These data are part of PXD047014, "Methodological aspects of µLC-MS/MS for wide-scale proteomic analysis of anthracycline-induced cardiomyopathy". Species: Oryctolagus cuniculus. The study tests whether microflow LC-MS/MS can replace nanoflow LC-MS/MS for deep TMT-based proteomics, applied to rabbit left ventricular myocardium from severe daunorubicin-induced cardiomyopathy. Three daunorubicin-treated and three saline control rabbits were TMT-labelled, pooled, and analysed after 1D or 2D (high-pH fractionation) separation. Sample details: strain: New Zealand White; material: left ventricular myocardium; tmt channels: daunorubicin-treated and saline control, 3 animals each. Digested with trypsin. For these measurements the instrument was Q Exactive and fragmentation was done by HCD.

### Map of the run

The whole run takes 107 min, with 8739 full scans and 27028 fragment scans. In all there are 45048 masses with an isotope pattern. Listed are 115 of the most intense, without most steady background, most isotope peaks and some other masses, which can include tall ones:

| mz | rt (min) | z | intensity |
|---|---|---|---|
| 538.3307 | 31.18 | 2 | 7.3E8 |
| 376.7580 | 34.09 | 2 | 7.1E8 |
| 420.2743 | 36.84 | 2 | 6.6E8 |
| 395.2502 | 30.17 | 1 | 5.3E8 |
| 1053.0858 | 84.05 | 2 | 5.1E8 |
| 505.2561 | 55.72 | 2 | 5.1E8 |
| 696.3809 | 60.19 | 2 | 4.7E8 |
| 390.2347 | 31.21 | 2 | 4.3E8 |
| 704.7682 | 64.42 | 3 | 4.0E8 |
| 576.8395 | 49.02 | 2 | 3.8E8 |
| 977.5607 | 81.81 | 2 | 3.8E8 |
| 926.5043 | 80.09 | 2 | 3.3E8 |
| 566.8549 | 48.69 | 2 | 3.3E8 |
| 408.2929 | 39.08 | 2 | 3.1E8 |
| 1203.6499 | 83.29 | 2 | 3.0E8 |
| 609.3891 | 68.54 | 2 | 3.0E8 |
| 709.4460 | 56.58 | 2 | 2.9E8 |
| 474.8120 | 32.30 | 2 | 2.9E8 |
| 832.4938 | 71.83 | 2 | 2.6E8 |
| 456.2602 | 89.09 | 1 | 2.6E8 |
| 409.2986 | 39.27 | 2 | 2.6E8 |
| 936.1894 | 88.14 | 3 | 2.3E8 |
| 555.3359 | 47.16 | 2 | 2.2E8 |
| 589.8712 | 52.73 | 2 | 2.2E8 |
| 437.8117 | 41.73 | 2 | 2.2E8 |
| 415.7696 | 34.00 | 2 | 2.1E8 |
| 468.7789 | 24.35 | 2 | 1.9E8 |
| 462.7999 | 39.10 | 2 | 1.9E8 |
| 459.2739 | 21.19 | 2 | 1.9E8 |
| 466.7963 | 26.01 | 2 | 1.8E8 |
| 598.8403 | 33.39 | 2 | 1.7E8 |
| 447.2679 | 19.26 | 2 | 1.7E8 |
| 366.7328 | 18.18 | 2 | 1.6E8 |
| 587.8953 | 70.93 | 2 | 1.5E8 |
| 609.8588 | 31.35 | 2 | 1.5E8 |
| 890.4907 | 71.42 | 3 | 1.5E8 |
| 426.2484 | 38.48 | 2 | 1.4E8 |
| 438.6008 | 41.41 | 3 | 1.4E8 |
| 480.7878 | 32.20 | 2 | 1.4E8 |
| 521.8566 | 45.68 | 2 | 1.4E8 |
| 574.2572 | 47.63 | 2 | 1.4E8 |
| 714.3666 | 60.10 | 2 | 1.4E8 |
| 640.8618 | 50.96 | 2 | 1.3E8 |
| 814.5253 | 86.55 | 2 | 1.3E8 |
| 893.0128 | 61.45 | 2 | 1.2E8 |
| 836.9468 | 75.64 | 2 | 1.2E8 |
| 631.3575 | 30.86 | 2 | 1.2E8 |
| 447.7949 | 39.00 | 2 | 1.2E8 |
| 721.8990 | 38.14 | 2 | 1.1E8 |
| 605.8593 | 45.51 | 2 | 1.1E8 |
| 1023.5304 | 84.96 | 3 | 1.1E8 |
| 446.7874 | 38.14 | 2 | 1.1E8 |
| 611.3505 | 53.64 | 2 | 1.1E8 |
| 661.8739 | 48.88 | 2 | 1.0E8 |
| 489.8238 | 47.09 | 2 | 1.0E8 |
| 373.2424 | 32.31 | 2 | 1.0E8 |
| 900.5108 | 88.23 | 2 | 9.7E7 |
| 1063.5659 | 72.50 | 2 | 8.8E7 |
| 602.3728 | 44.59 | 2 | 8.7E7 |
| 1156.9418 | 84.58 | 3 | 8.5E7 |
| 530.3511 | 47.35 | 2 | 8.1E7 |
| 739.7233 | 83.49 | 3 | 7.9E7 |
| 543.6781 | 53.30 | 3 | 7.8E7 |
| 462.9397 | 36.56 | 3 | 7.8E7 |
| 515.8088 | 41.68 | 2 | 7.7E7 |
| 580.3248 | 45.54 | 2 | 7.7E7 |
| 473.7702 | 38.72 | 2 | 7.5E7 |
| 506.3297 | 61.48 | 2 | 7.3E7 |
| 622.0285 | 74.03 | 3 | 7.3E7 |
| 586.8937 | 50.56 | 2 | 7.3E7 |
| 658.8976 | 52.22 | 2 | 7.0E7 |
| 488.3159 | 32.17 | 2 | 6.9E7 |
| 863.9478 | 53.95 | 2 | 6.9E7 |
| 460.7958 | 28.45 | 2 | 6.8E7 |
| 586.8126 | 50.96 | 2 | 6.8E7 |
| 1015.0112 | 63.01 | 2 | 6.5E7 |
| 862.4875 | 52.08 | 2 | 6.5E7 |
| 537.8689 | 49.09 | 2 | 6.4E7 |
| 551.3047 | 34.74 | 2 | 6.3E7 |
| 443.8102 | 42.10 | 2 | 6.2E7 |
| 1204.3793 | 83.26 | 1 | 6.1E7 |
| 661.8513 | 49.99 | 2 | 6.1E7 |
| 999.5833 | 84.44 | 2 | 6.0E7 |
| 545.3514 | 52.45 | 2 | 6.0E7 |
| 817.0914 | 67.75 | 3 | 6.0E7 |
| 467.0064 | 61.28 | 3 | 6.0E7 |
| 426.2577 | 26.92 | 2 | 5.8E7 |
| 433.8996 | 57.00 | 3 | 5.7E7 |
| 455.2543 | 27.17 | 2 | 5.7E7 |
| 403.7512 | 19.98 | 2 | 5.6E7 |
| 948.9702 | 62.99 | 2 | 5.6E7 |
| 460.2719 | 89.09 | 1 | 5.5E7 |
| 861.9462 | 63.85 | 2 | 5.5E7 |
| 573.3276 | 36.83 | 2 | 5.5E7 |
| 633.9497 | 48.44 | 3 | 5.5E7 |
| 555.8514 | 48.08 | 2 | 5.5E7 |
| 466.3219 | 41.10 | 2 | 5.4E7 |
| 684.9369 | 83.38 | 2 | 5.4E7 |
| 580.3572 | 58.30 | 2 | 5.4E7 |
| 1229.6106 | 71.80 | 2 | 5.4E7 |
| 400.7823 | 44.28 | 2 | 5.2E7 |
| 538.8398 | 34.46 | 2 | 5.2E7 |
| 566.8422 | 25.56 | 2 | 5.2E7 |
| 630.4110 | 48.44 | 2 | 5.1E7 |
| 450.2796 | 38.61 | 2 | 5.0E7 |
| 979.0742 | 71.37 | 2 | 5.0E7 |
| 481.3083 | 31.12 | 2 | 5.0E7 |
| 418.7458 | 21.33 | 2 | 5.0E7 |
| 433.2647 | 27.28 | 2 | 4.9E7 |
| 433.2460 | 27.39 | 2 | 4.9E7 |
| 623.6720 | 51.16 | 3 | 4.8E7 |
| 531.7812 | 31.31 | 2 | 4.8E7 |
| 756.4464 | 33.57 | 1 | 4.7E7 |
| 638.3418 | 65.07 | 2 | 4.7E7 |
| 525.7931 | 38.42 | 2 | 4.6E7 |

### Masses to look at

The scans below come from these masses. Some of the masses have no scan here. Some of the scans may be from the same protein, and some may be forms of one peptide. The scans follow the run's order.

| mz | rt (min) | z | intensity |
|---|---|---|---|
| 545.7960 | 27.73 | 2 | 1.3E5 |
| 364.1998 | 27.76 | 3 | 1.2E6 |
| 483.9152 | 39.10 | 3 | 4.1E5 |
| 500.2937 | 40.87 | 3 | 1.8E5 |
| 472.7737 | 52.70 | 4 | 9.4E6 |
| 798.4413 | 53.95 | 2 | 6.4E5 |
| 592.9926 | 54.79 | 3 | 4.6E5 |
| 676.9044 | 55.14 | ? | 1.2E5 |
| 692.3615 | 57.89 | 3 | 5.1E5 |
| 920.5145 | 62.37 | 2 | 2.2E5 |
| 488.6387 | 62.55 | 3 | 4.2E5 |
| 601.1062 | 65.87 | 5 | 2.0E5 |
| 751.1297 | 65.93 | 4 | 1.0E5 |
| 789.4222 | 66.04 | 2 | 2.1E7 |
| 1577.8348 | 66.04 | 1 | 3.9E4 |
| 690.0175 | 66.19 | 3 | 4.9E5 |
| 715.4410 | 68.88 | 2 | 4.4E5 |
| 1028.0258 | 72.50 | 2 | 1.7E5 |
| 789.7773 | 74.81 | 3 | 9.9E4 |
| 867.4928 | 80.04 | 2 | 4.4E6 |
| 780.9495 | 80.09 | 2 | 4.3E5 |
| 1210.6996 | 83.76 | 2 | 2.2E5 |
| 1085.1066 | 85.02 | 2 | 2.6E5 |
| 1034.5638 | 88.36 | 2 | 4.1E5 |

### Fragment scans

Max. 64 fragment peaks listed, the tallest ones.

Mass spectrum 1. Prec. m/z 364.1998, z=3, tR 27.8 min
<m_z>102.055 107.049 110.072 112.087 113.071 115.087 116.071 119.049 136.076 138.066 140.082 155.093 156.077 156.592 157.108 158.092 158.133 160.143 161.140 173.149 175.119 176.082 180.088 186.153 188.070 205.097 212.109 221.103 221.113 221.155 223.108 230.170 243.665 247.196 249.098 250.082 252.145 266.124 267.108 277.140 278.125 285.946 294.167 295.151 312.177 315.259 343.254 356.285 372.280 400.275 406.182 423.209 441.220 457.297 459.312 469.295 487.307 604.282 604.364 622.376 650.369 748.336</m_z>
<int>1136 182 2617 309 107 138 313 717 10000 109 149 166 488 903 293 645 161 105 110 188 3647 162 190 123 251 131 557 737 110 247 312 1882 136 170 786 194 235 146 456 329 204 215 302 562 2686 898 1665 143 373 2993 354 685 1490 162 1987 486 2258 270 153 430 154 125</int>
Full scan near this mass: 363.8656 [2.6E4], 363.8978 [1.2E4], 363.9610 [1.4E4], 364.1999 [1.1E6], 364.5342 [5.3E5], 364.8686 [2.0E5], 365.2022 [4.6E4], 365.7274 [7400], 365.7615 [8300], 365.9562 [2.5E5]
Rank 1: (+229.16)-LGSYEHR
P(correct): 0.99
Peak annotations:
* 175.119 = y1+
* 312.177 = y2+
* 156.592 = y2++
* 441.220 = y3+
* 221.113 = y3++
* 604.282 = y4+
* 748.336 = y6+
* 343.254 = b1+
* 400.275 = b2+
* 487.307 = b3+
* 650.369 = b4+
* 157.108 = y1-H2O+
* 158.092 = y1-NH3+
* 294.167 = y2-H2O+
* 295.151 = y2-NH3+
* 423.209 = y3-H2O+
* 212.109 = y3-H2O++
* 469.295 = b3-H2O+
* 315.259 = a1+
* 372.280 = a2+
* 459.312 = a3+
* 622.376 = a4+
* 249.098 = internal-EH-H2O
* 267.108 = internal-EH
* 102.055 = imm(E)
* 110.072 = imm(H)
* 112.087 = imm(R-NH3)
* 136.076 = imm(Y)
* 230.170 = intact tag

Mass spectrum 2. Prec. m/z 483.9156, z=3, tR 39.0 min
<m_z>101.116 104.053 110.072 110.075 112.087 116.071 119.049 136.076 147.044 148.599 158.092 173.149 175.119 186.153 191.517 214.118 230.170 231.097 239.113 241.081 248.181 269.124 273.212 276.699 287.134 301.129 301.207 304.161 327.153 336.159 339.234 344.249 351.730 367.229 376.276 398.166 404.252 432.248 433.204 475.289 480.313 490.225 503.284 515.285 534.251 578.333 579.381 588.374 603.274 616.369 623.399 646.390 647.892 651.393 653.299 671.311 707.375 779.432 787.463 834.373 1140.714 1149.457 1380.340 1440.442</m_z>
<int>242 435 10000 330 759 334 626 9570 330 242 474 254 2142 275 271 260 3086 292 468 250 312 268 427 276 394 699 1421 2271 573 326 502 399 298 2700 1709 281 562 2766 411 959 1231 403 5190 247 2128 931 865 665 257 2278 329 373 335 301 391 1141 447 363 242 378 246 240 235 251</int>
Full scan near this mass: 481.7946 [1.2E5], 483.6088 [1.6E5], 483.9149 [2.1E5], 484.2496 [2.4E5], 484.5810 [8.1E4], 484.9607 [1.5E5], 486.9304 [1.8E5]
Rank 1: (+229.16)-AMALYHTEER
P(correct): 0.99
Peak annotations:
* 175.119 = y1+
* 304.161 = y2+
* 433.204 = y3+
* 534.251 = y4+
* 671.311 = y5+
* 336.159 = y5++
* 834.373 = y6+
* 301.207 = b1+
* 432.248 = b2+
* 503.284 = b3+
* 616.369 = b4+
* 779.432 = b5+
* 158.092 = y1-NH3+
* 287.134 = y2-NH3+
* 653.299 = y5-H2O+
* 327.153 = y5-H2O++
* 273.212 = a1+
* 404.252 = a2+
* 475.289 = a3+
* 588.374 = a4+
* 231.097 = internal-TE
* 239.113 = internal-HT
* 301.129 = internal-YH
* 104.053 = imm(M)
* 110.072 = imm(H)
* 112.087 = imm(R-NH3)
* 136.076 = imm(Y)
* 230.170 = intact tag

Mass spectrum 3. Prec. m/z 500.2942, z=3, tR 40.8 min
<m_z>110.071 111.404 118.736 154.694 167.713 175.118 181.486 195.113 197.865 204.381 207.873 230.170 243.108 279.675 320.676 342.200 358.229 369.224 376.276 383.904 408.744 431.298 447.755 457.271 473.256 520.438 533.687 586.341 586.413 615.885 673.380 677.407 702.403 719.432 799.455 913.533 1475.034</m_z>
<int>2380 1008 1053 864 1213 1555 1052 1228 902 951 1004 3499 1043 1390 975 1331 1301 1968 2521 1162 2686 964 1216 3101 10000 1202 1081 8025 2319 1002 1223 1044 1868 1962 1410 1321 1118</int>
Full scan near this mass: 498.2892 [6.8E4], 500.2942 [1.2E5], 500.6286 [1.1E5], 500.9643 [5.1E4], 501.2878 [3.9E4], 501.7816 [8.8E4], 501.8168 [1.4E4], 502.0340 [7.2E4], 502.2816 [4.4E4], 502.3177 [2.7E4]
Rank 1: (+229.16)-QDLPPPPRPPR
P(correct): 0.99
Peak annotations:
* 175.118 = y1+
* 369.224 = y3+
* 719.432 = y6+
* 408.744 = y7++
* 913.533 = y8+
* 457.271 = y8++
* 358.229 = b1+
* 473.256 = b2+
* 586.341 = b3+
* 702.403 = y6-NH3+
* 799.455 = y7-NH3+
* 195.113 = internal-PP
* 230.170 = intact tag

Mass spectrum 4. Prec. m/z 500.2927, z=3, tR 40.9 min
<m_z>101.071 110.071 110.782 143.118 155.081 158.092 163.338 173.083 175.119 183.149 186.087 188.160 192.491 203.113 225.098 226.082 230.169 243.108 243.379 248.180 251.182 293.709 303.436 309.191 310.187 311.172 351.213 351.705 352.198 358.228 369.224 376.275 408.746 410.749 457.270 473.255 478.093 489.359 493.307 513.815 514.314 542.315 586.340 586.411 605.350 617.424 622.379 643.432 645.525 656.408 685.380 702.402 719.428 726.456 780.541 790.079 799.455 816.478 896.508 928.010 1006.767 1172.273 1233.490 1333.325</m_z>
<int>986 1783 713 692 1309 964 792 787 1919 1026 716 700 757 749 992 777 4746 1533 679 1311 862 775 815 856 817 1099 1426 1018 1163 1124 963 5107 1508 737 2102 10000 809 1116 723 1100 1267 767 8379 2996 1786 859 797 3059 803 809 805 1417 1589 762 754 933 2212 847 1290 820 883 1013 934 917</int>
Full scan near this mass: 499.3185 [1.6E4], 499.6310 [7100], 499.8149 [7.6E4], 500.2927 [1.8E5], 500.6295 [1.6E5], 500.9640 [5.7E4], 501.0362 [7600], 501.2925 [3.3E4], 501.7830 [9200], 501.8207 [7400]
Same precursor as scan 3 and at about the same time. Recurring here: that scan's b1+, b2+, b3+, y1+, y3+, y6+, y7++ and y8++.
Rank 1: (+229.16)-QDLPPPPRPPR
P(correct): 0.90
Peak annotations:
* 175.119 = y1+
* 369.224 = y3+
* 622.379 = y5+
* 719.428 = y6+
* 816.478 = y7+
* 408.746 = y7++
* 457.270 = y8++
* 513.815 = y9++
* 358.228 = b1+
* 473.255 = b2+
* 586.340 = b3+
* 158.092 = y1-NH3+
* 351.213 = y3-H2O+
* 352.198 = y3-NH3+
* 605.350 = y5-NH3+
* 702.402 = y6-NH3+
* 351.705 = y6-NH3++
* 799.455 = y7-NH3+
* 896.508 = y8-NH3+
* 101.071 = imm(Q)
* 230.169 = intact tag
* 514.314 = y9++ 13C

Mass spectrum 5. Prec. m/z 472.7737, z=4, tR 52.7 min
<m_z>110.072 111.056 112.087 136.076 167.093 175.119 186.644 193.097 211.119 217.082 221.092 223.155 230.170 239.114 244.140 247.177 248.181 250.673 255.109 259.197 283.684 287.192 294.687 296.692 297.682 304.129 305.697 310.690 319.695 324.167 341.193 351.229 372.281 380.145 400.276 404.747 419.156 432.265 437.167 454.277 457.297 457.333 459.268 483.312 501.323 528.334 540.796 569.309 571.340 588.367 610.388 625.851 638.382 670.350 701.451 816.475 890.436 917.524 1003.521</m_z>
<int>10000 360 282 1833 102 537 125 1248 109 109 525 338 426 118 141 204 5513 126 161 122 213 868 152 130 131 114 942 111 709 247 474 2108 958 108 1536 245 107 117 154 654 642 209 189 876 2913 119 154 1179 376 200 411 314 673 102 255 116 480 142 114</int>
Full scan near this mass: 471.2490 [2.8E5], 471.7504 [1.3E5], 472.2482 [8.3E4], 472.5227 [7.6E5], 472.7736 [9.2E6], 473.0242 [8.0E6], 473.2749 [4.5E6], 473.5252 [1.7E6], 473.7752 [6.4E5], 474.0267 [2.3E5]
Rank 1: none found

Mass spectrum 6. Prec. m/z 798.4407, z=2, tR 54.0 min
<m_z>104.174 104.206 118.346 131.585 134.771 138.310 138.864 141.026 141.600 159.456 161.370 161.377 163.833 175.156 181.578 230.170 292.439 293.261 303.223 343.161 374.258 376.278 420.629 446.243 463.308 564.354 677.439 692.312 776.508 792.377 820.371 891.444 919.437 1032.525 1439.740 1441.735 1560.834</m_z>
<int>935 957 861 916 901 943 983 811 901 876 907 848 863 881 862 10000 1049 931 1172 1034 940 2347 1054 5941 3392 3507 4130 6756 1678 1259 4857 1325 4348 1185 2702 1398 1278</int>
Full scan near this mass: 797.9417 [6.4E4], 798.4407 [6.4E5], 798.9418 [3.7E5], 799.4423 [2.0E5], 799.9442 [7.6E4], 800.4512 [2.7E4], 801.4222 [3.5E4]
Rank 1: (+229.16)-TDMDQVITSK(+229.16)
P(correct): 0.99
Peak annotations:
* 376.278 = y1+
* 463.308 = y2+
* 564.354 = y3+
* 677.439 = y4+
* 776.508 = y5+
* 446.243 = b2+
* 692.312 = b4+
* 820.371 = b5+
* 919.437 = b6+
* 1032.525 = b7+
* 303.223 = a1+
* 792.377 = a5+
* 891.444 = a6+
* 343.161 = internal-DQV
* 230.170 = intact tag

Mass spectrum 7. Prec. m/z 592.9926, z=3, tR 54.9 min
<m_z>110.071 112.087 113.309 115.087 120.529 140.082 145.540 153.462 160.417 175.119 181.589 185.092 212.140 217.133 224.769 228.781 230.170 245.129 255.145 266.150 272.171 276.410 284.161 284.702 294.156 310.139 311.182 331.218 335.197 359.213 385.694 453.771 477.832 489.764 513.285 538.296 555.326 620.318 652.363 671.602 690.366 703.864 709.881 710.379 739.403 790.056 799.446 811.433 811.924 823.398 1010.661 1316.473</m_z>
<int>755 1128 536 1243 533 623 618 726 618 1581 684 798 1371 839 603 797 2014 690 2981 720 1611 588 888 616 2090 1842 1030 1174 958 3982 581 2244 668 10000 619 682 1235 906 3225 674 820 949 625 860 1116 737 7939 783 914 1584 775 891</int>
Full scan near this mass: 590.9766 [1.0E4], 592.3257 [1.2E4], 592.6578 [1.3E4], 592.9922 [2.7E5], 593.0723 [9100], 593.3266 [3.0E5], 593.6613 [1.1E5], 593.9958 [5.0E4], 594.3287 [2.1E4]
Rank 1: (+229.16)-EPGRPPDPFPSVPR
P(correct): 0.99
Peak annotations:
* 175.119 = y1+
* 272.171 = y2+
* 555.326 = y5+
* 799.446 = y7+
* 709.881 = y13++
* 359.213 = b1+
* 513.285 = b3+
* 335.197 = b4++
* 489.764 = b7++
* 703.864 = b11++
* 255.145 = y2-NH3+
* 652.363 = b4-NH3+
* 331.218 = a1+
* 185.092 = internal-PS
* 217.133 = internal-PF-CO
* 245.129 = internal-PF
* 266.150 = internal-PSV-H2O
* 284.161 = internal-PSV
* 310.139 = internal-PPD
* 311.182 = internal-PGR
* 620.318 = internal-PGRPPD
* 112.087 = imm(R-NH3)
* 230.170 = intact tag
* 710.379 = y13++ 13C

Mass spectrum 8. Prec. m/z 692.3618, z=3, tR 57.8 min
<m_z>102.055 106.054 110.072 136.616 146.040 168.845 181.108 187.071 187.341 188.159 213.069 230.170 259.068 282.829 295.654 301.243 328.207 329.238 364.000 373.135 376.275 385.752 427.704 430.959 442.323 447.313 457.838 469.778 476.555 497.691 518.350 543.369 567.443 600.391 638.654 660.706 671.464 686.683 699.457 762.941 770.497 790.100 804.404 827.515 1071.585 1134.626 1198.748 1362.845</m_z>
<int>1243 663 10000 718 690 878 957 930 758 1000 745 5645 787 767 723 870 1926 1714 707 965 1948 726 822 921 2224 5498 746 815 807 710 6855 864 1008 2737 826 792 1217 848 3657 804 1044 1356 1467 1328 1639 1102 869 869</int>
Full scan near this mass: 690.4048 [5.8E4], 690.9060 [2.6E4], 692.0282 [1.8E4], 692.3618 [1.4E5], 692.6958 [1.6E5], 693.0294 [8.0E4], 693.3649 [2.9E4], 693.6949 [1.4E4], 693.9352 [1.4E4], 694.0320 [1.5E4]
Rank 1: (+229.16)-VLTGVAGEDAEC(+45.99)HAAK(+229.16)
P(correct): 0.99
Peak annotations:
* 376.275 = y1+
* 447.313 = y2+
* 518.350 = y3+
* 328.207 = y4++
* 804.404 = y5+
* 329.238 = b1+
* 442.323 = b2+
* 543.369 = b3+
* 600.391 = b4+
* 699.457 = b5+
* 770.497 = b6+
* 827.515 = b7+
* 1071.585 = b9+
* 301.243 = a1+
* 671.464 = a5+
* 686.683 = precursor-NH3+++
* 187.071 = internal-GE
* 373.135 = internal-AGED
* 102.055 = imm(E)
* 110.072 = imm(H)
* 230.170 = intact tag

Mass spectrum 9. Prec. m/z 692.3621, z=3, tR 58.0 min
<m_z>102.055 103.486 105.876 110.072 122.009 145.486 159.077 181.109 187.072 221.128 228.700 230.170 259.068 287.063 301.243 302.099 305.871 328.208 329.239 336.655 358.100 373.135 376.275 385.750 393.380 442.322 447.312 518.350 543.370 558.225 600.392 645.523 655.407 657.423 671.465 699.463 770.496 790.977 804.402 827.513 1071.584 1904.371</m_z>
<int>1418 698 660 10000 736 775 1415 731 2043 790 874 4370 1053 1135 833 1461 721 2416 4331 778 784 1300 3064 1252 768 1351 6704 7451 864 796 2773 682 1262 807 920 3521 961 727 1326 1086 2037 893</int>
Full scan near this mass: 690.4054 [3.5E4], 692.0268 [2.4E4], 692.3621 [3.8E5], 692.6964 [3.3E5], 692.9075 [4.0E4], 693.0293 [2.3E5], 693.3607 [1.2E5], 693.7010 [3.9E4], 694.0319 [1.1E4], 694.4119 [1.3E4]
Same precursor as scan 8 and at about the same time. The peaks in common include that scan's b6+, b7+, b9+, y1+, y2+, y3+, y4++ and y5+.
Rank 1: (+229.16)-VLTGVAGEDAEC(+45.99)HAAK(+229.16)
P(correct): 0.99
Peak annotations:
* 376.275 = y1+
* 447.312 = y2+
* 518.350 = y3+
* 655.407 = y4+
* 328.208 = y4++
* 804.402 = y5+
* 329.239 = b1+
* 442.322 = b2+
* 543.370 = b3+
* 600.392 = b4+
* 699.463 = b5+
* 770.496 = b6+
* 827.513 = b7+
* 1071.584 = b9+
* 301.243 = a1+
* 671.465 = a5+
* 159.077 = internal-TG
* 187.072 = internal-GE
* 259.068 = internal-C(+45.99)H-CO
* 287.063 = internal-C(+45.99)H
* 302.099 = internal-GED
* 358.100 = internal-C(+45.99)HA
* 373.135 = internal-AGED
* 102.055 = imm(E)
* 110.072 = imm(H)
* 230.170 = intact tag

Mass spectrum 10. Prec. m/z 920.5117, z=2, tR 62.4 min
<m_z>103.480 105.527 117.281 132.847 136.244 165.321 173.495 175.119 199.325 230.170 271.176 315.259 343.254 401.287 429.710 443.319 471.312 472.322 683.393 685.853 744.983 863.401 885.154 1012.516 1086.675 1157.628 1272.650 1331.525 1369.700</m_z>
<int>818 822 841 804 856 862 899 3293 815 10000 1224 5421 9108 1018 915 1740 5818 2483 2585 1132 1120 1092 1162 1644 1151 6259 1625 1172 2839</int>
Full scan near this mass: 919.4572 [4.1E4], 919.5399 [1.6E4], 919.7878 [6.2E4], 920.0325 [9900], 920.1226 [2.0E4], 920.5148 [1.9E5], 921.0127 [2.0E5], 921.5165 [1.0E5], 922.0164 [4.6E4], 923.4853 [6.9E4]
Rank 1: (+229.16)-IQPN(+0.98)GGTNINEALLR
P(correct): 0.99
Peak annotations:
* 175.119 = y1+
* 401.287 = y3+
* 472.322 = y4+
* 1157.628 = y11+
* 1272.650 = y12+
* 1369.700 = y13+
* 343.254 = b1+
* 471.312 = b2+
* 683.393 = b4+
* 1012.516 = b8+
* 271.176 = y2-NH3+
* 315.259 = a1+
* 443.319 = a2+
* 230.170 = intact tag

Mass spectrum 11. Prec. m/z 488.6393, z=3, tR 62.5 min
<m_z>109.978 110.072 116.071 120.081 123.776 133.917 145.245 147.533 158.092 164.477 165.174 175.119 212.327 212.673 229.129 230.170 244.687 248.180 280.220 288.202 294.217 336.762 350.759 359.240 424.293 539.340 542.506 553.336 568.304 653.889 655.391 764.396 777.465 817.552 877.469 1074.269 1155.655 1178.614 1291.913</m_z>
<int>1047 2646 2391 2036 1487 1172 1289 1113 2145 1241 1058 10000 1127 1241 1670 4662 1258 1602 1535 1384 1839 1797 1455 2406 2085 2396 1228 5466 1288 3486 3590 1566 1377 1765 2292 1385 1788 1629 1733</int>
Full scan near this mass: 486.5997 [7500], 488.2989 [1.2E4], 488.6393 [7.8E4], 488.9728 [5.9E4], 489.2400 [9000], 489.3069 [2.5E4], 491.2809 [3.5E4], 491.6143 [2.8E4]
Rank 1: (+229.16)-K(+229.16)LFEELAR
P(correct): 0.95
Peak annotations:
* 175.119 = y1+
* 359.240 = y3+
* 764.396 = y6+
* 877.469 = y7+
* 294.217 = b1++
* 350.759 = b2++
* 424.293 = b3++
* 553.336 = b5++
* 158.092 = y1-NH3+
* 229.129 = y2-NH3+
* 120.081 = imm(F)
* 230.170 = intact tag

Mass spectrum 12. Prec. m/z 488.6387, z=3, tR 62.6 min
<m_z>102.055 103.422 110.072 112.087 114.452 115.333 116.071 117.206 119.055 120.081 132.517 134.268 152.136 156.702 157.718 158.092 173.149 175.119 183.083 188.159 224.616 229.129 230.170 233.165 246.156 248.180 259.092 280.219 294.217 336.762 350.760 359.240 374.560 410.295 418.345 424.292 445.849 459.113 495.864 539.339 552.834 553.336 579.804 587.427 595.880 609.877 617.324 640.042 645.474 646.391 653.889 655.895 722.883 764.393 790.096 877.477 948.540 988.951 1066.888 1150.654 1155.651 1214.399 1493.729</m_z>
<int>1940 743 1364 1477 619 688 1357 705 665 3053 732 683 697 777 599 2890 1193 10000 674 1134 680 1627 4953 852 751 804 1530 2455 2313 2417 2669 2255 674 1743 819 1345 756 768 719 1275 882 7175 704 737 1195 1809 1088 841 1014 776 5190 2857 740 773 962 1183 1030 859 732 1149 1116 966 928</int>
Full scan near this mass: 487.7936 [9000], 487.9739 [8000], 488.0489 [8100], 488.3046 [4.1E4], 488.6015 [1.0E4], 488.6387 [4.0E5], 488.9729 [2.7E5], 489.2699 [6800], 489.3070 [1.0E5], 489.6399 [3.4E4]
Same precursor as scan 11 and at about the same time. The peaks in common include that scan's b1++, b2++, b3++, b5++, y1+, y3+, y6+ and y7+.
Rank 1: (+229.16)-K(+229.16)LFEELAR
P(correct): 0.99
Peak annotations:
* 175.119 = y1+
* 246.156 = y2+
* 359.240 = y3+
* 617.324 = y5+
* 764.393 = y6+
* 877.477 = y7+
* 587.427 = b1+
* 294.217 = b1++
* 350.760 = b2++
* 424.292 = b3++
* 553.336 = b5++
* 609.877 = b6++
* 158.092 = y1-NH3+
* 229.129 = y2-NH3+
* 259.092 = internal-EE
* 102.055 = imm(E)
* 112.087 = imm(R-NH3)
* 120.081 = imm(F)
* 230.170 = intact tag

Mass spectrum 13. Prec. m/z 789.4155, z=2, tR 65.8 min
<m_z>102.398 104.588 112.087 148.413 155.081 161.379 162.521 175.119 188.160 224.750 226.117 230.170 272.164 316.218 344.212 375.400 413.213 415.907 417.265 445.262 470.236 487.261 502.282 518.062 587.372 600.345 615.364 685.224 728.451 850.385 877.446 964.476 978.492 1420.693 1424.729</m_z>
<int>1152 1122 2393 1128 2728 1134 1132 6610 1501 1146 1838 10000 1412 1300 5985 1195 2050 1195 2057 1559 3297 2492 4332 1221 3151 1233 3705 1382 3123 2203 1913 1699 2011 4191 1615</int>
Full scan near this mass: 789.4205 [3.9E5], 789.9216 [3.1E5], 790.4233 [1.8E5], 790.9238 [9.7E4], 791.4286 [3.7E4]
Rank 1: (+229.16)-NTGIIC(+45.99)TIGPASR
P(correct): 0.90
Peak annotations:
* 175.119 = y1+
* 487.261 = y5+
* 600.345 = y6+
* 850.385 = y8+
* 344.212 = b1+
* 445.262 = b2+
* 502.282 = b3+
* 615.364 = b4+
* 728.451 = b5+
* 877.446 = b6+
* 978.492 = b7+
* 413.213 = y4-NH3+
* 470.236 = y5-NH3+
* 316.218 = a1+
* 417.265 = a2+
* 587.372 = a4+
* 155.081 = internal-GP
* 226.117 = internal-GPA
* 112.087 = imm(R-NH3)
* 230.170 = intact tag

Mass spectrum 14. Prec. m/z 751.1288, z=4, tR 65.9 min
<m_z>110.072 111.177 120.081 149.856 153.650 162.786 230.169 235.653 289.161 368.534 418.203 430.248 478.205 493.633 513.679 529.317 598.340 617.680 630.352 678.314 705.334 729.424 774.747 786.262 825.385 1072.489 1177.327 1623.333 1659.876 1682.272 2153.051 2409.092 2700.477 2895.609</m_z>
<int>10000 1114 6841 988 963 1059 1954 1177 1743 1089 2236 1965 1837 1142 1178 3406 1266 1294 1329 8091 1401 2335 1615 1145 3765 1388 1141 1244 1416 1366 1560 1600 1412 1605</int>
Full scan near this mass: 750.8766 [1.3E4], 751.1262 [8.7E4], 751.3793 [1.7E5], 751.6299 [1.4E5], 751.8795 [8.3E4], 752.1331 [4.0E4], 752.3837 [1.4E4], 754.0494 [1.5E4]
Rank 1: (+229.16)-EAVC(+45.99)FIPGEGHNLQEHHVVLVEGGR
P(correct): 0.90
Peak annotations:
* 289.161 = y3+
* 418.203 = y4+
* 630.352 = y6+
* 729.424 = y7+
* 430.248 = b2+
* 529.317 = b3+
* 678.314 = b4+
* 825.385 = b5+
* 478.205 = internal-PGEGH
* 110.072 = imm(H)
* 120.081 = imm(F)
* 230.169 = intact tag

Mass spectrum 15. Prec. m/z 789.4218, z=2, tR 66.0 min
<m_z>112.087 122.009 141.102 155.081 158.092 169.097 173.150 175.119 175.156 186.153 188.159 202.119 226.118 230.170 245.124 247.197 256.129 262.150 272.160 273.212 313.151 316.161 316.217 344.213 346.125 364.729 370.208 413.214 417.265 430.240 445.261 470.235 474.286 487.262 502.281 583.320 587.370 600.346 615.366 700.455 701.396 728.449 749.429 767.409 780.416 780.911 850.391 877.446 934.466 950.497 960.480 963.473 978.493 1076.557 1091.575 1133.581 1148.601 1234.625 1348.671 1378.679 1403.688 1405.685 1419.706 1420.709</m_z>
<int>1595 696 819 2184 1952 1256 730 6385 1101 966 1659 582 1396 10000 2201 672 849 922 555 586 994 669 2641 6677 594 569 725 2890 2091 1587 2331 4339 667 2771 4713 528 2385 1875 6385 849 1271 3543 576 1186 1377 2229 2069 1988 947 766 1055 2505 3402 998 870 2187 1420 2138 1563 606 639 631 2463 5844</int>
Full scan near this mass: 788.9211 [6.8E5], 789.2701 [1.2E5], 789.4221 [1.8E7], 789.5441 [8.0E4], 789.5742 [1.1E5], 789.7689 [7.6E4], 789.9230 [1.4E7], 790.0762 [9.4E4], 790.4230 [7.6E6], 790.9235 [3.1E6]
The same precursor as scan 13 and at about the same time. Shared peaks include scan 13's b4+, b5+, b6+, b7+, y1+, y5+, y6+ and y8+.
Rank 1: (+229.16)-NTGIIC(+45.99)TIGPASR
P(correct): 0.99
Peak annotations:
* 175.119 = y1+
* 262.150 = y2+
* 430.240 = y4+
* 487.262 = y5+
* 600.346 = y6+
* 701.396 = y7+
* 850.391 = y8+
* 963.473 = y9+
* 1076.557 = y10+
* 1133.581 = y11+
* 1234.625 = y12+
* 344.213 = b1+
* 445.261 = b2+
* 502.281 = b3+
* 615.366 = b4+
* 728.449 = b5+
* 877.446 = b6+
* 978.493 = b7+
* 1091.575 = b8+
* 1148.601 = b9+
* 158.092 = y1-NH3+
* 245.124 = y2-NH3+
* 316.161 = y3-NH3+
* 413.214 = y4-NH3+
* 470.235 = y5-NH3+
* 583.320 = y6-NH3+
* 960.480 = b7-H2O+
* 316.217 = a1+
* 417.265 = a2+
* 474.286 = a3+
* 587.370 = a4+
* 700.455 = a5+
* 950.497 = a7+
* 780.416 = precursor-H2O++
* 780.911 = precursor-NH3++
* 141.102 = internal-PA-CO
* 155.081 = internal-GP
* 169.097 = internal-PA
* 226.118 = internal-GPA
* 256.129 = internal-PAS
* 272.160 = internal-TGI
* 313.151 = internal-GPAS
* 112.087 = imm(R-NH3)
* 230.170 = intact tag

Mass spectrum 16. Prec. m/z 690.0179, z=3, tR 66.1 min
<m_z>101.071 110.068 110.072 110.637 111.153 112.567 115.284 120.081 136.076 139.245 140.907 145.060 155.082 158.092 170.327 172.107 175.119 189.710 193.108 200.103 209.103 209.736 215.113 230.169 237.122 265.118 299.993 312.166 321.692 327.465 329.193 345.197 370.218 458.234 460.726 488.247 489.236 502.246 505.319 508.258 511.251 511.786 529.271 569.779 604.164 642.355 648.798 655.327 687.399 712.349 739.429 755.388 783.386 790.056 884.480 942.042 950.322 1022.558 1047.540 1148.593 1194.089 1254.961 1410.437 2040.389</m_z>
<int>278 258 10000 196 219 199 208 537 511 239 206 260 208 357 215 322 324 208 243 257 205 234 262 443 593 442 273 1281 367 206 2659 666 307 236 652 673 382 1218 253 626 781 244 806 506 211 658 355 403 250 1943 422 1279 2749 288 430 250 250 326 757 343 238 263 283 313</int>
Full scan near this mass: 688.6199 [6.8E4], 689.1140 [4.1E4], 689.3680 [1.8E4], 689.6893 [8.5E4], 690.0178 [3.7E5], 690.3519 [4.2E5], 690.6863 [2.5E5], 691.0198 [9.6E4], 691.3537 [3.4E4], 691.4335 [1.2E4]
Rank 1: (+229.16)-DYFGAHTYELLAEPGR
P(correct): 0.99
Peak annotations:
* 175.119 = y1+
* 329.193 = y3+
* 458.234 = y4+
* 529.271 = y5+
* 642.355 = y6+
* 884.480 = y8+
* 1047.540 = y9+
* 1148.593 = y10+
* 345.197 = b1+
* 508.258 = b2+
* 655.327 = b3+
* 712.349 = b4+
* 783.386 = b5+
* 460.726 = b6++
* 511.251 = b7++
* 158.092 = y1-NH3+
* 215.113 = y2-NH3+
* 312.166 = y3-NH3+
* 502.246 = b7-H2O++
* 755.388 = a5+
* 155.082 = internal-PG
* 209.103 = internal-AH
* 237.122 = internal-TY-CO
* 265.118 = internal-TY
* 110.072 = imm(H)
* 120.081 = imm(F)
* 136.076 = imm(Y)
* 230.169 = intact tag

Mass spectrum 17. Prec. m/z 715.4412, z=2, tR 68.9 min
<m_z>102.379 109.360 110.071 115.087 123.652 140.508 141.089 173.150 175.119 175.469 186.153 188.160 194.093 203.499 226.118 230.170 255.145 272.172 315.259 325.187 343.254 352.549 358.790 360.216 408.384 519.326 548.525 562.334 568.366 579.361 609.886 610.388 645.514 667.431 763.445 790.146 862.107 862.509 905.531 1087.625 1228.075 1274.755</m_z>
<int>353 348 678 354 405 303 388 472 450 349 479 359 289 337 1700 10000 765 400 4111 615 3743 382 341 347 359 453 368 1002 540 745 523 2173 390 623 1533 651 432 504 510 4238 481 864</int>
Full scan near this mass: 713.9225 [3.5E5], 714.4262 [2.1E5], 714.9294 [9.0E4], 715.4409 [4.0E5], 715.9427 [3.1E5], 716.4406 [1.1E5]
Rank 1: (+229.16)-IPQVPSPPLPR
P(correct): 0.99
Peak annotations:
* 175.119 = y1+
* 272.172 = y2+
* 579.361 = y5+
* 763.445 = y7+
* 862.509 = y8+
* 1087.625 = y10+
* 343.254 = b1+
* 568.366 = b3+
* 667.431 = b4+
* 255.145 = y2-NH3+
* 562.334 = y5-NH3+
* 325.187 = y6-NH3++
* 315.259 = a1+
* 226.118 = internal-PQ
* 230.170 = intact tag

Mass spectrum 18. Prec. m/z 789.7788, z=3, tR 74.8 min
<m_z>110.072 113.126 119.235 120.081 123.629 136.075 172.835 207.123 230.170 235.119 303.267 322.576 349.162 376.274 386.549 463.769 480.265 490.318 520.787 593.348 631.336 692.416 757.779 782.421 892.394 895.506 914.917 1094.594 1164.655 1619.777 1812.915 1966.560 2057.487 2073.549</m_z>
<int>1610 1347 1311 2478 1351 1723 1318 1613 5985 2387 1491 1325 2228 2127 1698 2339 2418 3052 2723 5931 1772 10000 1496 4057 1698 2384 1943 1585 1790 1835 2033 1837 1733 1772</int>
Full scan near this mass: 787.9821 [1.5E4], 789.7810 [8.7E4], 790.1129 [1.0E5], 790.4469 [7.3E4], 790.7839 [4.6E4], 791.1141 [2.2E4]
Rank 1: (+229.16)-YSLVPHNYGLVLYENK(+229.16)
P(correct): 0.99
Peak annotations:
* 376.274 = y1+
* 490.318 = y2+
* 782.421 = y4+
* 895.506 = y5+
* 480.265 = b2+
* 593.348 = b3+
* 692.416 = b4+
* 463.769 = b6++
* 520.787 = b7++
* 207.123 = internal-PH-CO
* 235.119 = internal-PH
* 349.162 = internal-PHN
* 110.072 = imm(H)
* 136.075 = imm(Y)
* 230.170 = intact tag

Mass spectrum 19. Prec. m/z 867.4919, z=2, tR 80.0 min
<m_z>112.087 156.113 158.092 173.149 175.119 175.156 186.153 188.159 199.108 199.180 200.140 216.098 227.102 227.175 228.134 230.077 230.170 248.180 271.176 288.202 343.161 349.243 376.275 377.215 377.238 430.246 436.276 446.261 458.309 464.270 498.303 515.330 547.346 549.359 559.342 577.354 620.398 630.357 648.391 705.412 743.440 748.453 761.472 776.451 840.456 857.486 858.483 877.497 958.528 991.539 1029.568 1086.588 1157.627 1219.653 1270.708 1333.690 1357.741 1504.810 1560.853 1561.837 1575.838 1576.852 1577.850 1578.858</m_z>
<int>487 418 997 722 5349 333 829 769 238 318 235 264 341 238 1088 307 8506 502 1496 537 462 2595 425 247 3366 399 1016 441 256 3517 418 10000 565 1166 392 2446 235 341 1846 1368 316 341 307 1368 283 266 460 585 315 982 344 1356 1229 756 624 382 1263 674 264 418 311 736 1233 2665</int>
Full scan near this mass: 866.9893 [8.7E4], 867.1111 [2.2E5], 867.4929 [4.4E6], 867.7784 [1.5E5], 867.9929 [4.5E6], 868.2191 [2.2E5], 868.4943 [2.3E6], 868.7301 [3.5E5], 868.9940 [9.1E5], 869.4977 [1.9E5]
Rank 1: (+229.16)-FSLAGATNLN(+0.98)GGLLR
P(correct): 0.99
Peak annotations:
* 175.119 = y1+
* 288.202 = y2+
* 458.309 = y4+
* 515.330 = y5+
* 630.357 = y6+
* 743.440 = y7+
* 857.486 = y8+
* 958.528 = y9+
* 1029.568 = y10+
* 1086.588 = y11+
* 1157.627 = y12+
* 1270.708 = y13+
* 1357.741 = y14+
* 377.238 = b1+
* 464.270 = b2+
* 577.354 = b3+
* 648.391 = b4+
* 705.412 = b5+
* 776.451 = b6+
* 877.497 = b7+
* 991.539 = b8+
* 1219.653 = b10+
* 1333.690 = b12+
* 158.092 = y1-NH3+
* 271.176 = y2-NH3+
* 498.303 = y5-NH3+
* 840.456 = y8-NH3+
* 446.261 = b2-H2O+
* 559.342 = b3-H2O+
* 349.243 = a1+
* 436.276 = a2+
* 549.359 = a3+
* 620.398 = a4+
* 748.453 = a6+
* 858.483 = precursor-H2O++
* 199.180 = internal-LL-CO
* 200.140 = internal-NL-CO
* 216.098 = internal-TN
* 227.175 = internal-LL
* 228.134 = internal-NL
* 230.077 = internal-N(+0.98)GG
* 343.161 = internal-NLN(+0.98)
* 112.087 = imm(R-NH3)
* 230.170 = intact tag

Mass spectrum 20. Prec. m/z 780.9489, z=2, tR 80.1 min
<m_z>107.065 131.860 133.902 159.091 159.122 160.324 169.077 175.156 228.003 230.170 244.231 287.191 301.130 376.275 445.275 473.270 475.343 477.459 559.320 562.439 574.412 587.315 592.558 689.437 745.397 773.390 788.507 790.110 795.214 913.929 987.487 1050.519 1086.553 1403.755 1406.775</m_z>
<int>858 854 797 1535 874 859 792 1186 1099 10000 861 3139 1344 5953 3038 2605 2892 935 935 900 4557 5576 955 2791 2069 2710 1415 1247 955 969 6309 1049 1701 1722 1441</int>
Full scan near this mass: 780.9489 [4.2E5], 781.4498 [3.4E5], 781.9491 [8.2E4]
Rank 1: (+229.16)-GWNWVDVVK(+229.16)
P(correct): 0.99
Peak annotations:
* 376.275 = y1+
* 475.343 = y2+
* 574.412 = y3+
* 689.437 = y4+
* 788.507 = y5+
* 287.191 = b1+
* 473.270 = b2+
* 587.315 = b3+
* 773.390 = b4+
* 987.487 = b6+
* 1086.553 = b7+
* 445.275 = a2+
* 559.320 = a3+
* 745.397 = a4+
* 301.130 = internal-WN
* 159.091 = imm(W)
* 230.170 = intact tag

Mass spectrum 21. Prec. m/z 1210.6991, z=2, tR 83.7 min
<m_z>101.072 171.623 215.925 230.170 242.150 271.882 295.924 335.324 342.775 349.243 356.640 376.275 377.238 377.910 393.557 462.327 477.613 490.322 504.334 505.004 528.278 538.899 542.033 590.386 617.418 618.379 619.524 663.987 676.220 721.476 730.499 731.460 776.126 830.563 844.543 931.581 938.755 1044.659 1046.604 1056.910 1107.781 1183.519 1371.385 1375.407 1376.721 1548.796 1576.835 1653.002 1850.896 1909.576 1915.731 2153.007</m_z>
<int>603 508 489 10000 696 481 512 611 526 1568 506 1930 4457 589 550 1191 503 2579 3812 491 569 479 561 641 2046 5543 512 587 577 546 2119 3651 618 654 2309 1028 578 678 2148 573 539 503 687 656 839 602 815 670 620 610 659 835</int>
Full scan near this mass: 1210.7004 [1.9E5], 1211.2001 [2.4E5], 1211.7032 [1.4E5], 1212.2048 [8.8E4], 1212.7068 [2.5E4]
Rank 1: (+229.16)-FIQLLSDQSDQSVLIQK(+229.16)
P(correct): 0.99
Peak annotations:
* 376.275 = y1+
* 504.334 = y2+
* 617.418 = y3+
* 730.499 = y4+
* 1044.659 = y7+
* 1576.835 = y12+
* 377.238 = b1+
* 490.322 = b2+
* 618.379 = b3+
* 731.460 = b4+
* 844.543 = b5+
* 931.581 = b6+
* 1046.604 = b7+
* 1376.721 = b10+
* 349.243 = a1+
* 462.327 = a2+
* 590.386 = a3+
* 242.150 = internal-IQ
* 101.072 = imm(Q)
* 230.170 = intact tag

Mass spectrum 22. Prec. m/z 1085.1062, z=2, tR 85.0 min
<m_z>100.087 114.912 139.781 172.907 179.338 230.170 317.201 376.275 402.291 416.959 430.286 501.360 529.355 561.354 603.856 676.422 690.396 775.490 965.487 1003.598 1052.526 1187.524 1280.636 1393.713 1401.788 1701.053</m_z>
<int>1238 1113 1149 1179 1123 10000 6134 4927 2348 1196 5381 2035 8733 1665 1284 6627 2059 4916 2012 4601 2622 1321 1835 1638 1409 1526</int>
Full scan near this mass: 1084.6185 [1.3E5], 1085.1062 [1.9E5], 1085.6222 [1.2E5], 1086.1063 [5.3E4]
Rank 1: (+229.16)-SLVFVIDISGSMEGQK(+229.16) with an M+1 precursor
P(correct): 0.99
Peak annotations:
* 376.275 = y1+
* 561.354 = y3+
* 690.396 = y4+
* 965.487 = y7+
* 1052.526 = y8+
* 1280.636 = y10+
* 1393.713 = y11+
* 317.201 = b1+
* 430.286 = b2+
* 529.355 = b3+
* 676.422 = b4+
* 775.490 = b5+
* 1003.598 = b7+
* 402.291 = a2+
* 501.360 = a3+
* 230.170 = intact tag

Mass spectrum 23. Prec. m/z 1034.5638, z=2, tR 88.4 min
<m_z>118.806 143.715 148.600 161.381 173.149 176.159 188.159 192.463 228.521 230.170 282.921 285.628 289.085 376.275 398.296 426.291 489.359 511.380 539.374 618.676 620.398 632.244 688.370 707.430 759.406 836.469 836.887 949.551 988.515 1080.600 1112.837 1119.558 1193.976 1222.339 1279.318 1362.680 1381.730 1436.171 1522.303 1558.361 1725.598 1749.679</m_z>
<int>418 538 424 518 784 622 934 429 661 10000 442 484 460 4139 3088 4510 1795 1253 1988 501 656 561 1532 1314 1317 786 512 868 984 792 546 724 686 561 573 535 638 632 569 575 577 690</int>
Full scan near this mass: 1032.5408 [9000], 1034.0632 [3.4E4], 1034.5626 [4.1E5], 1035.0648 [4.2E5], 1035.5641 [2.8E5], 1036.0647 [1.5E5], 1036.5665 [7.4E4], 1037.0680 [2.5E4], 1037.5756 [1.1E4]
Rank 1: (+229.16)-PVIC(+45.99)ATQMLESMIK(+229.16)
P(correct): 0.99
Peak annotations:
* 376.275 = y1+
* 489.359 = y2+
* 620.398 = y3+
* 707.430 = y4+
* 836.469 = y5+
* 949.551 = y6+
* 1080.600 = y7+
* 426.291 = b2+
* 539.374 = b3+
* 688.370 = b4+
* 759.406 = b5+
* 988.515 = b7+
* 1119.558 = b8+
* 398.296 = a2+
* 511.380 = a3+
* 230.170 = intact tag

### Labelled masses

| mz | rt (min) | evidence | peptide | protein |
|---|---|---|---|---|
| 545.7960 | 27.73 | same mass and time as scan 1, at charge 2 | (+229.16)-LGSYEHR | ITIH2 |
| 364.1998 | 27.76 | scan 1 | (+229.16)-LGSYEHR | ITIH2 |
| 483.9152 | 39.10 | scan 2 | (+229.16)-AMALYHTEER | PPA2 |
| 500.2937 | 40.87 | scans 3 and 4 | (+229.16)-QDLPPPPRPPR | ADAMTSL4 |
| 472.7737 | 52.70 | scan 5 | unknown | - |
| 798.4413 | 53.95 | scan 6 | (+229.16)-TDMDQVITSK(+229.16) | NIBAN2 |
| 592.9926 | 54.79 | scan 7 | (+229.16)-EPGRPPDPFPSVPR | ADAMTSL4 |
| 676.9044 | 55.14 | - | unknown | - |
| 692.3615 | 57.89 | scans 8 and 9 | (+229.16)-VLTGVAGEDAEC(+45.99)HAAK(+229.16) | IPO7 |
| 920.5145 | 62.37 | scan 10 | (+229.16)-IQPN(+0.98)GGTNINEALLR | ITIH2 |
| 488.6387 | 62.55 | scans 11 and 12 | (+229.16)-K(+229.16)LFEELAR | PKM |
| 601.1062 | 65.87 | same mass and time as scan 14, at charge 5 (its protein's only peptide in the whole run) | (+229.16)-EAVC(+45.99)FIPGEGHNLQEHHVVLVEGGR | MRPS12 (rests on one peptide) |
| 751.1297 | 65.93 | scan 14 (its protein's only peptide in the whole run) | (+229.16)-EAVC(+45.99)FIPGEGHNLQEHHVVLVEGGR | MRPS12 (rests on one peptide) |
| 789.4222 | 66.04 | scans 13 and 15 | (+229.16)-NTGIIC(+45.99)TIGPASR | PKM |
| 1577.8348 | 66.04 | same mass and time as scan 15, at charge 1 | (+229.16)-NTGIIC(+45.99)TIGPASR | PKM |
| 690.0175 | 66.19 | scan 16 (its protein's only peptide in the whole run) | (+229.16)-DYFGAHTYELLAEPGR | PGD (rests on one peptide) |
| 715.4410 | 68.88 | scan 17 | (+229.16)-IPQVPSPPLPR | ADAMTSL4 |
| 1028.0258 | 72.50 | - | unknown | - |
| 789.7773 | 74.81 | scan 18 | (+229.16)-YSLVPHNYGLVLYENK(+229.16) | NIBAN2 |
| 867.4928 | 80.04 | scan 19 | (+229.16)-FSLAGATNLN(+0.98)GGLLR | ITIH1 |
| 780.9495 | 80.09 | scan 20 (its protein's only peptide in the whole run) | (+229.16)-GWNWVDVVK(+229.16) | RWDD4 (rests on one peptide) |
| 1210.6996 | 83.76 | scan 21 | (+229.16)-FIQLLSDQSDQSVLIQK(+229.16) | IPO7 |
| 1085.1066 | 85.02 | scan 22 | (+229.16)-SLVFVIDISGSMEGQK(+229.16) with an M+1 precursor | ITIH1 |
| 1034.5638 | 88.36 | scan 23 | (+229.16)-PVIC(+45.99)ATQMLESMIK(+229.16) | PKM |

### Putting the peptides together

- Scans 1 and 10: 2 peptides of Inter-alpha-trypsin inhibitor heavy chain 2 (ITIH2, A0A5F9DNT2). These scans cover residues 275-281 and 464-478 of its 1030 residues.
- Scans 3, 4, 7 and 17: 3 peptides of ADAMTS like 4 (ADAMTSL4, G1SEC6). These scans cover residues 73-83, 263-276 and 612-622 of its 1038 residues.
- Scans 6 and 18: 2 peptides of Protein Niban 2 (NIBAN2, G1SMT2). These scans cover residues 88-103 and 306-315 of its 709 residues.
- Scans 8, 9 and 21: 2 peptides of Importin 7 (IPO7, G1SSC9). These scans cover residues 185-201 and 725-740 of its 1038 residues.
- Scans 11, 12, 13, 15 and 23: 3 peptides of Pyruvate kinase PKM (PKM, P11974). These scans cover residues 44-56, 323-336 and 393-400 of its 531 residues.
- Scans 19 and 22: 2 peptides of Inter-alpha-trypsin inhibitor heavy chain H1 (ITIH1, G1T0J6). These scans cover residues 291-306 and 361-375 of its 910 residues.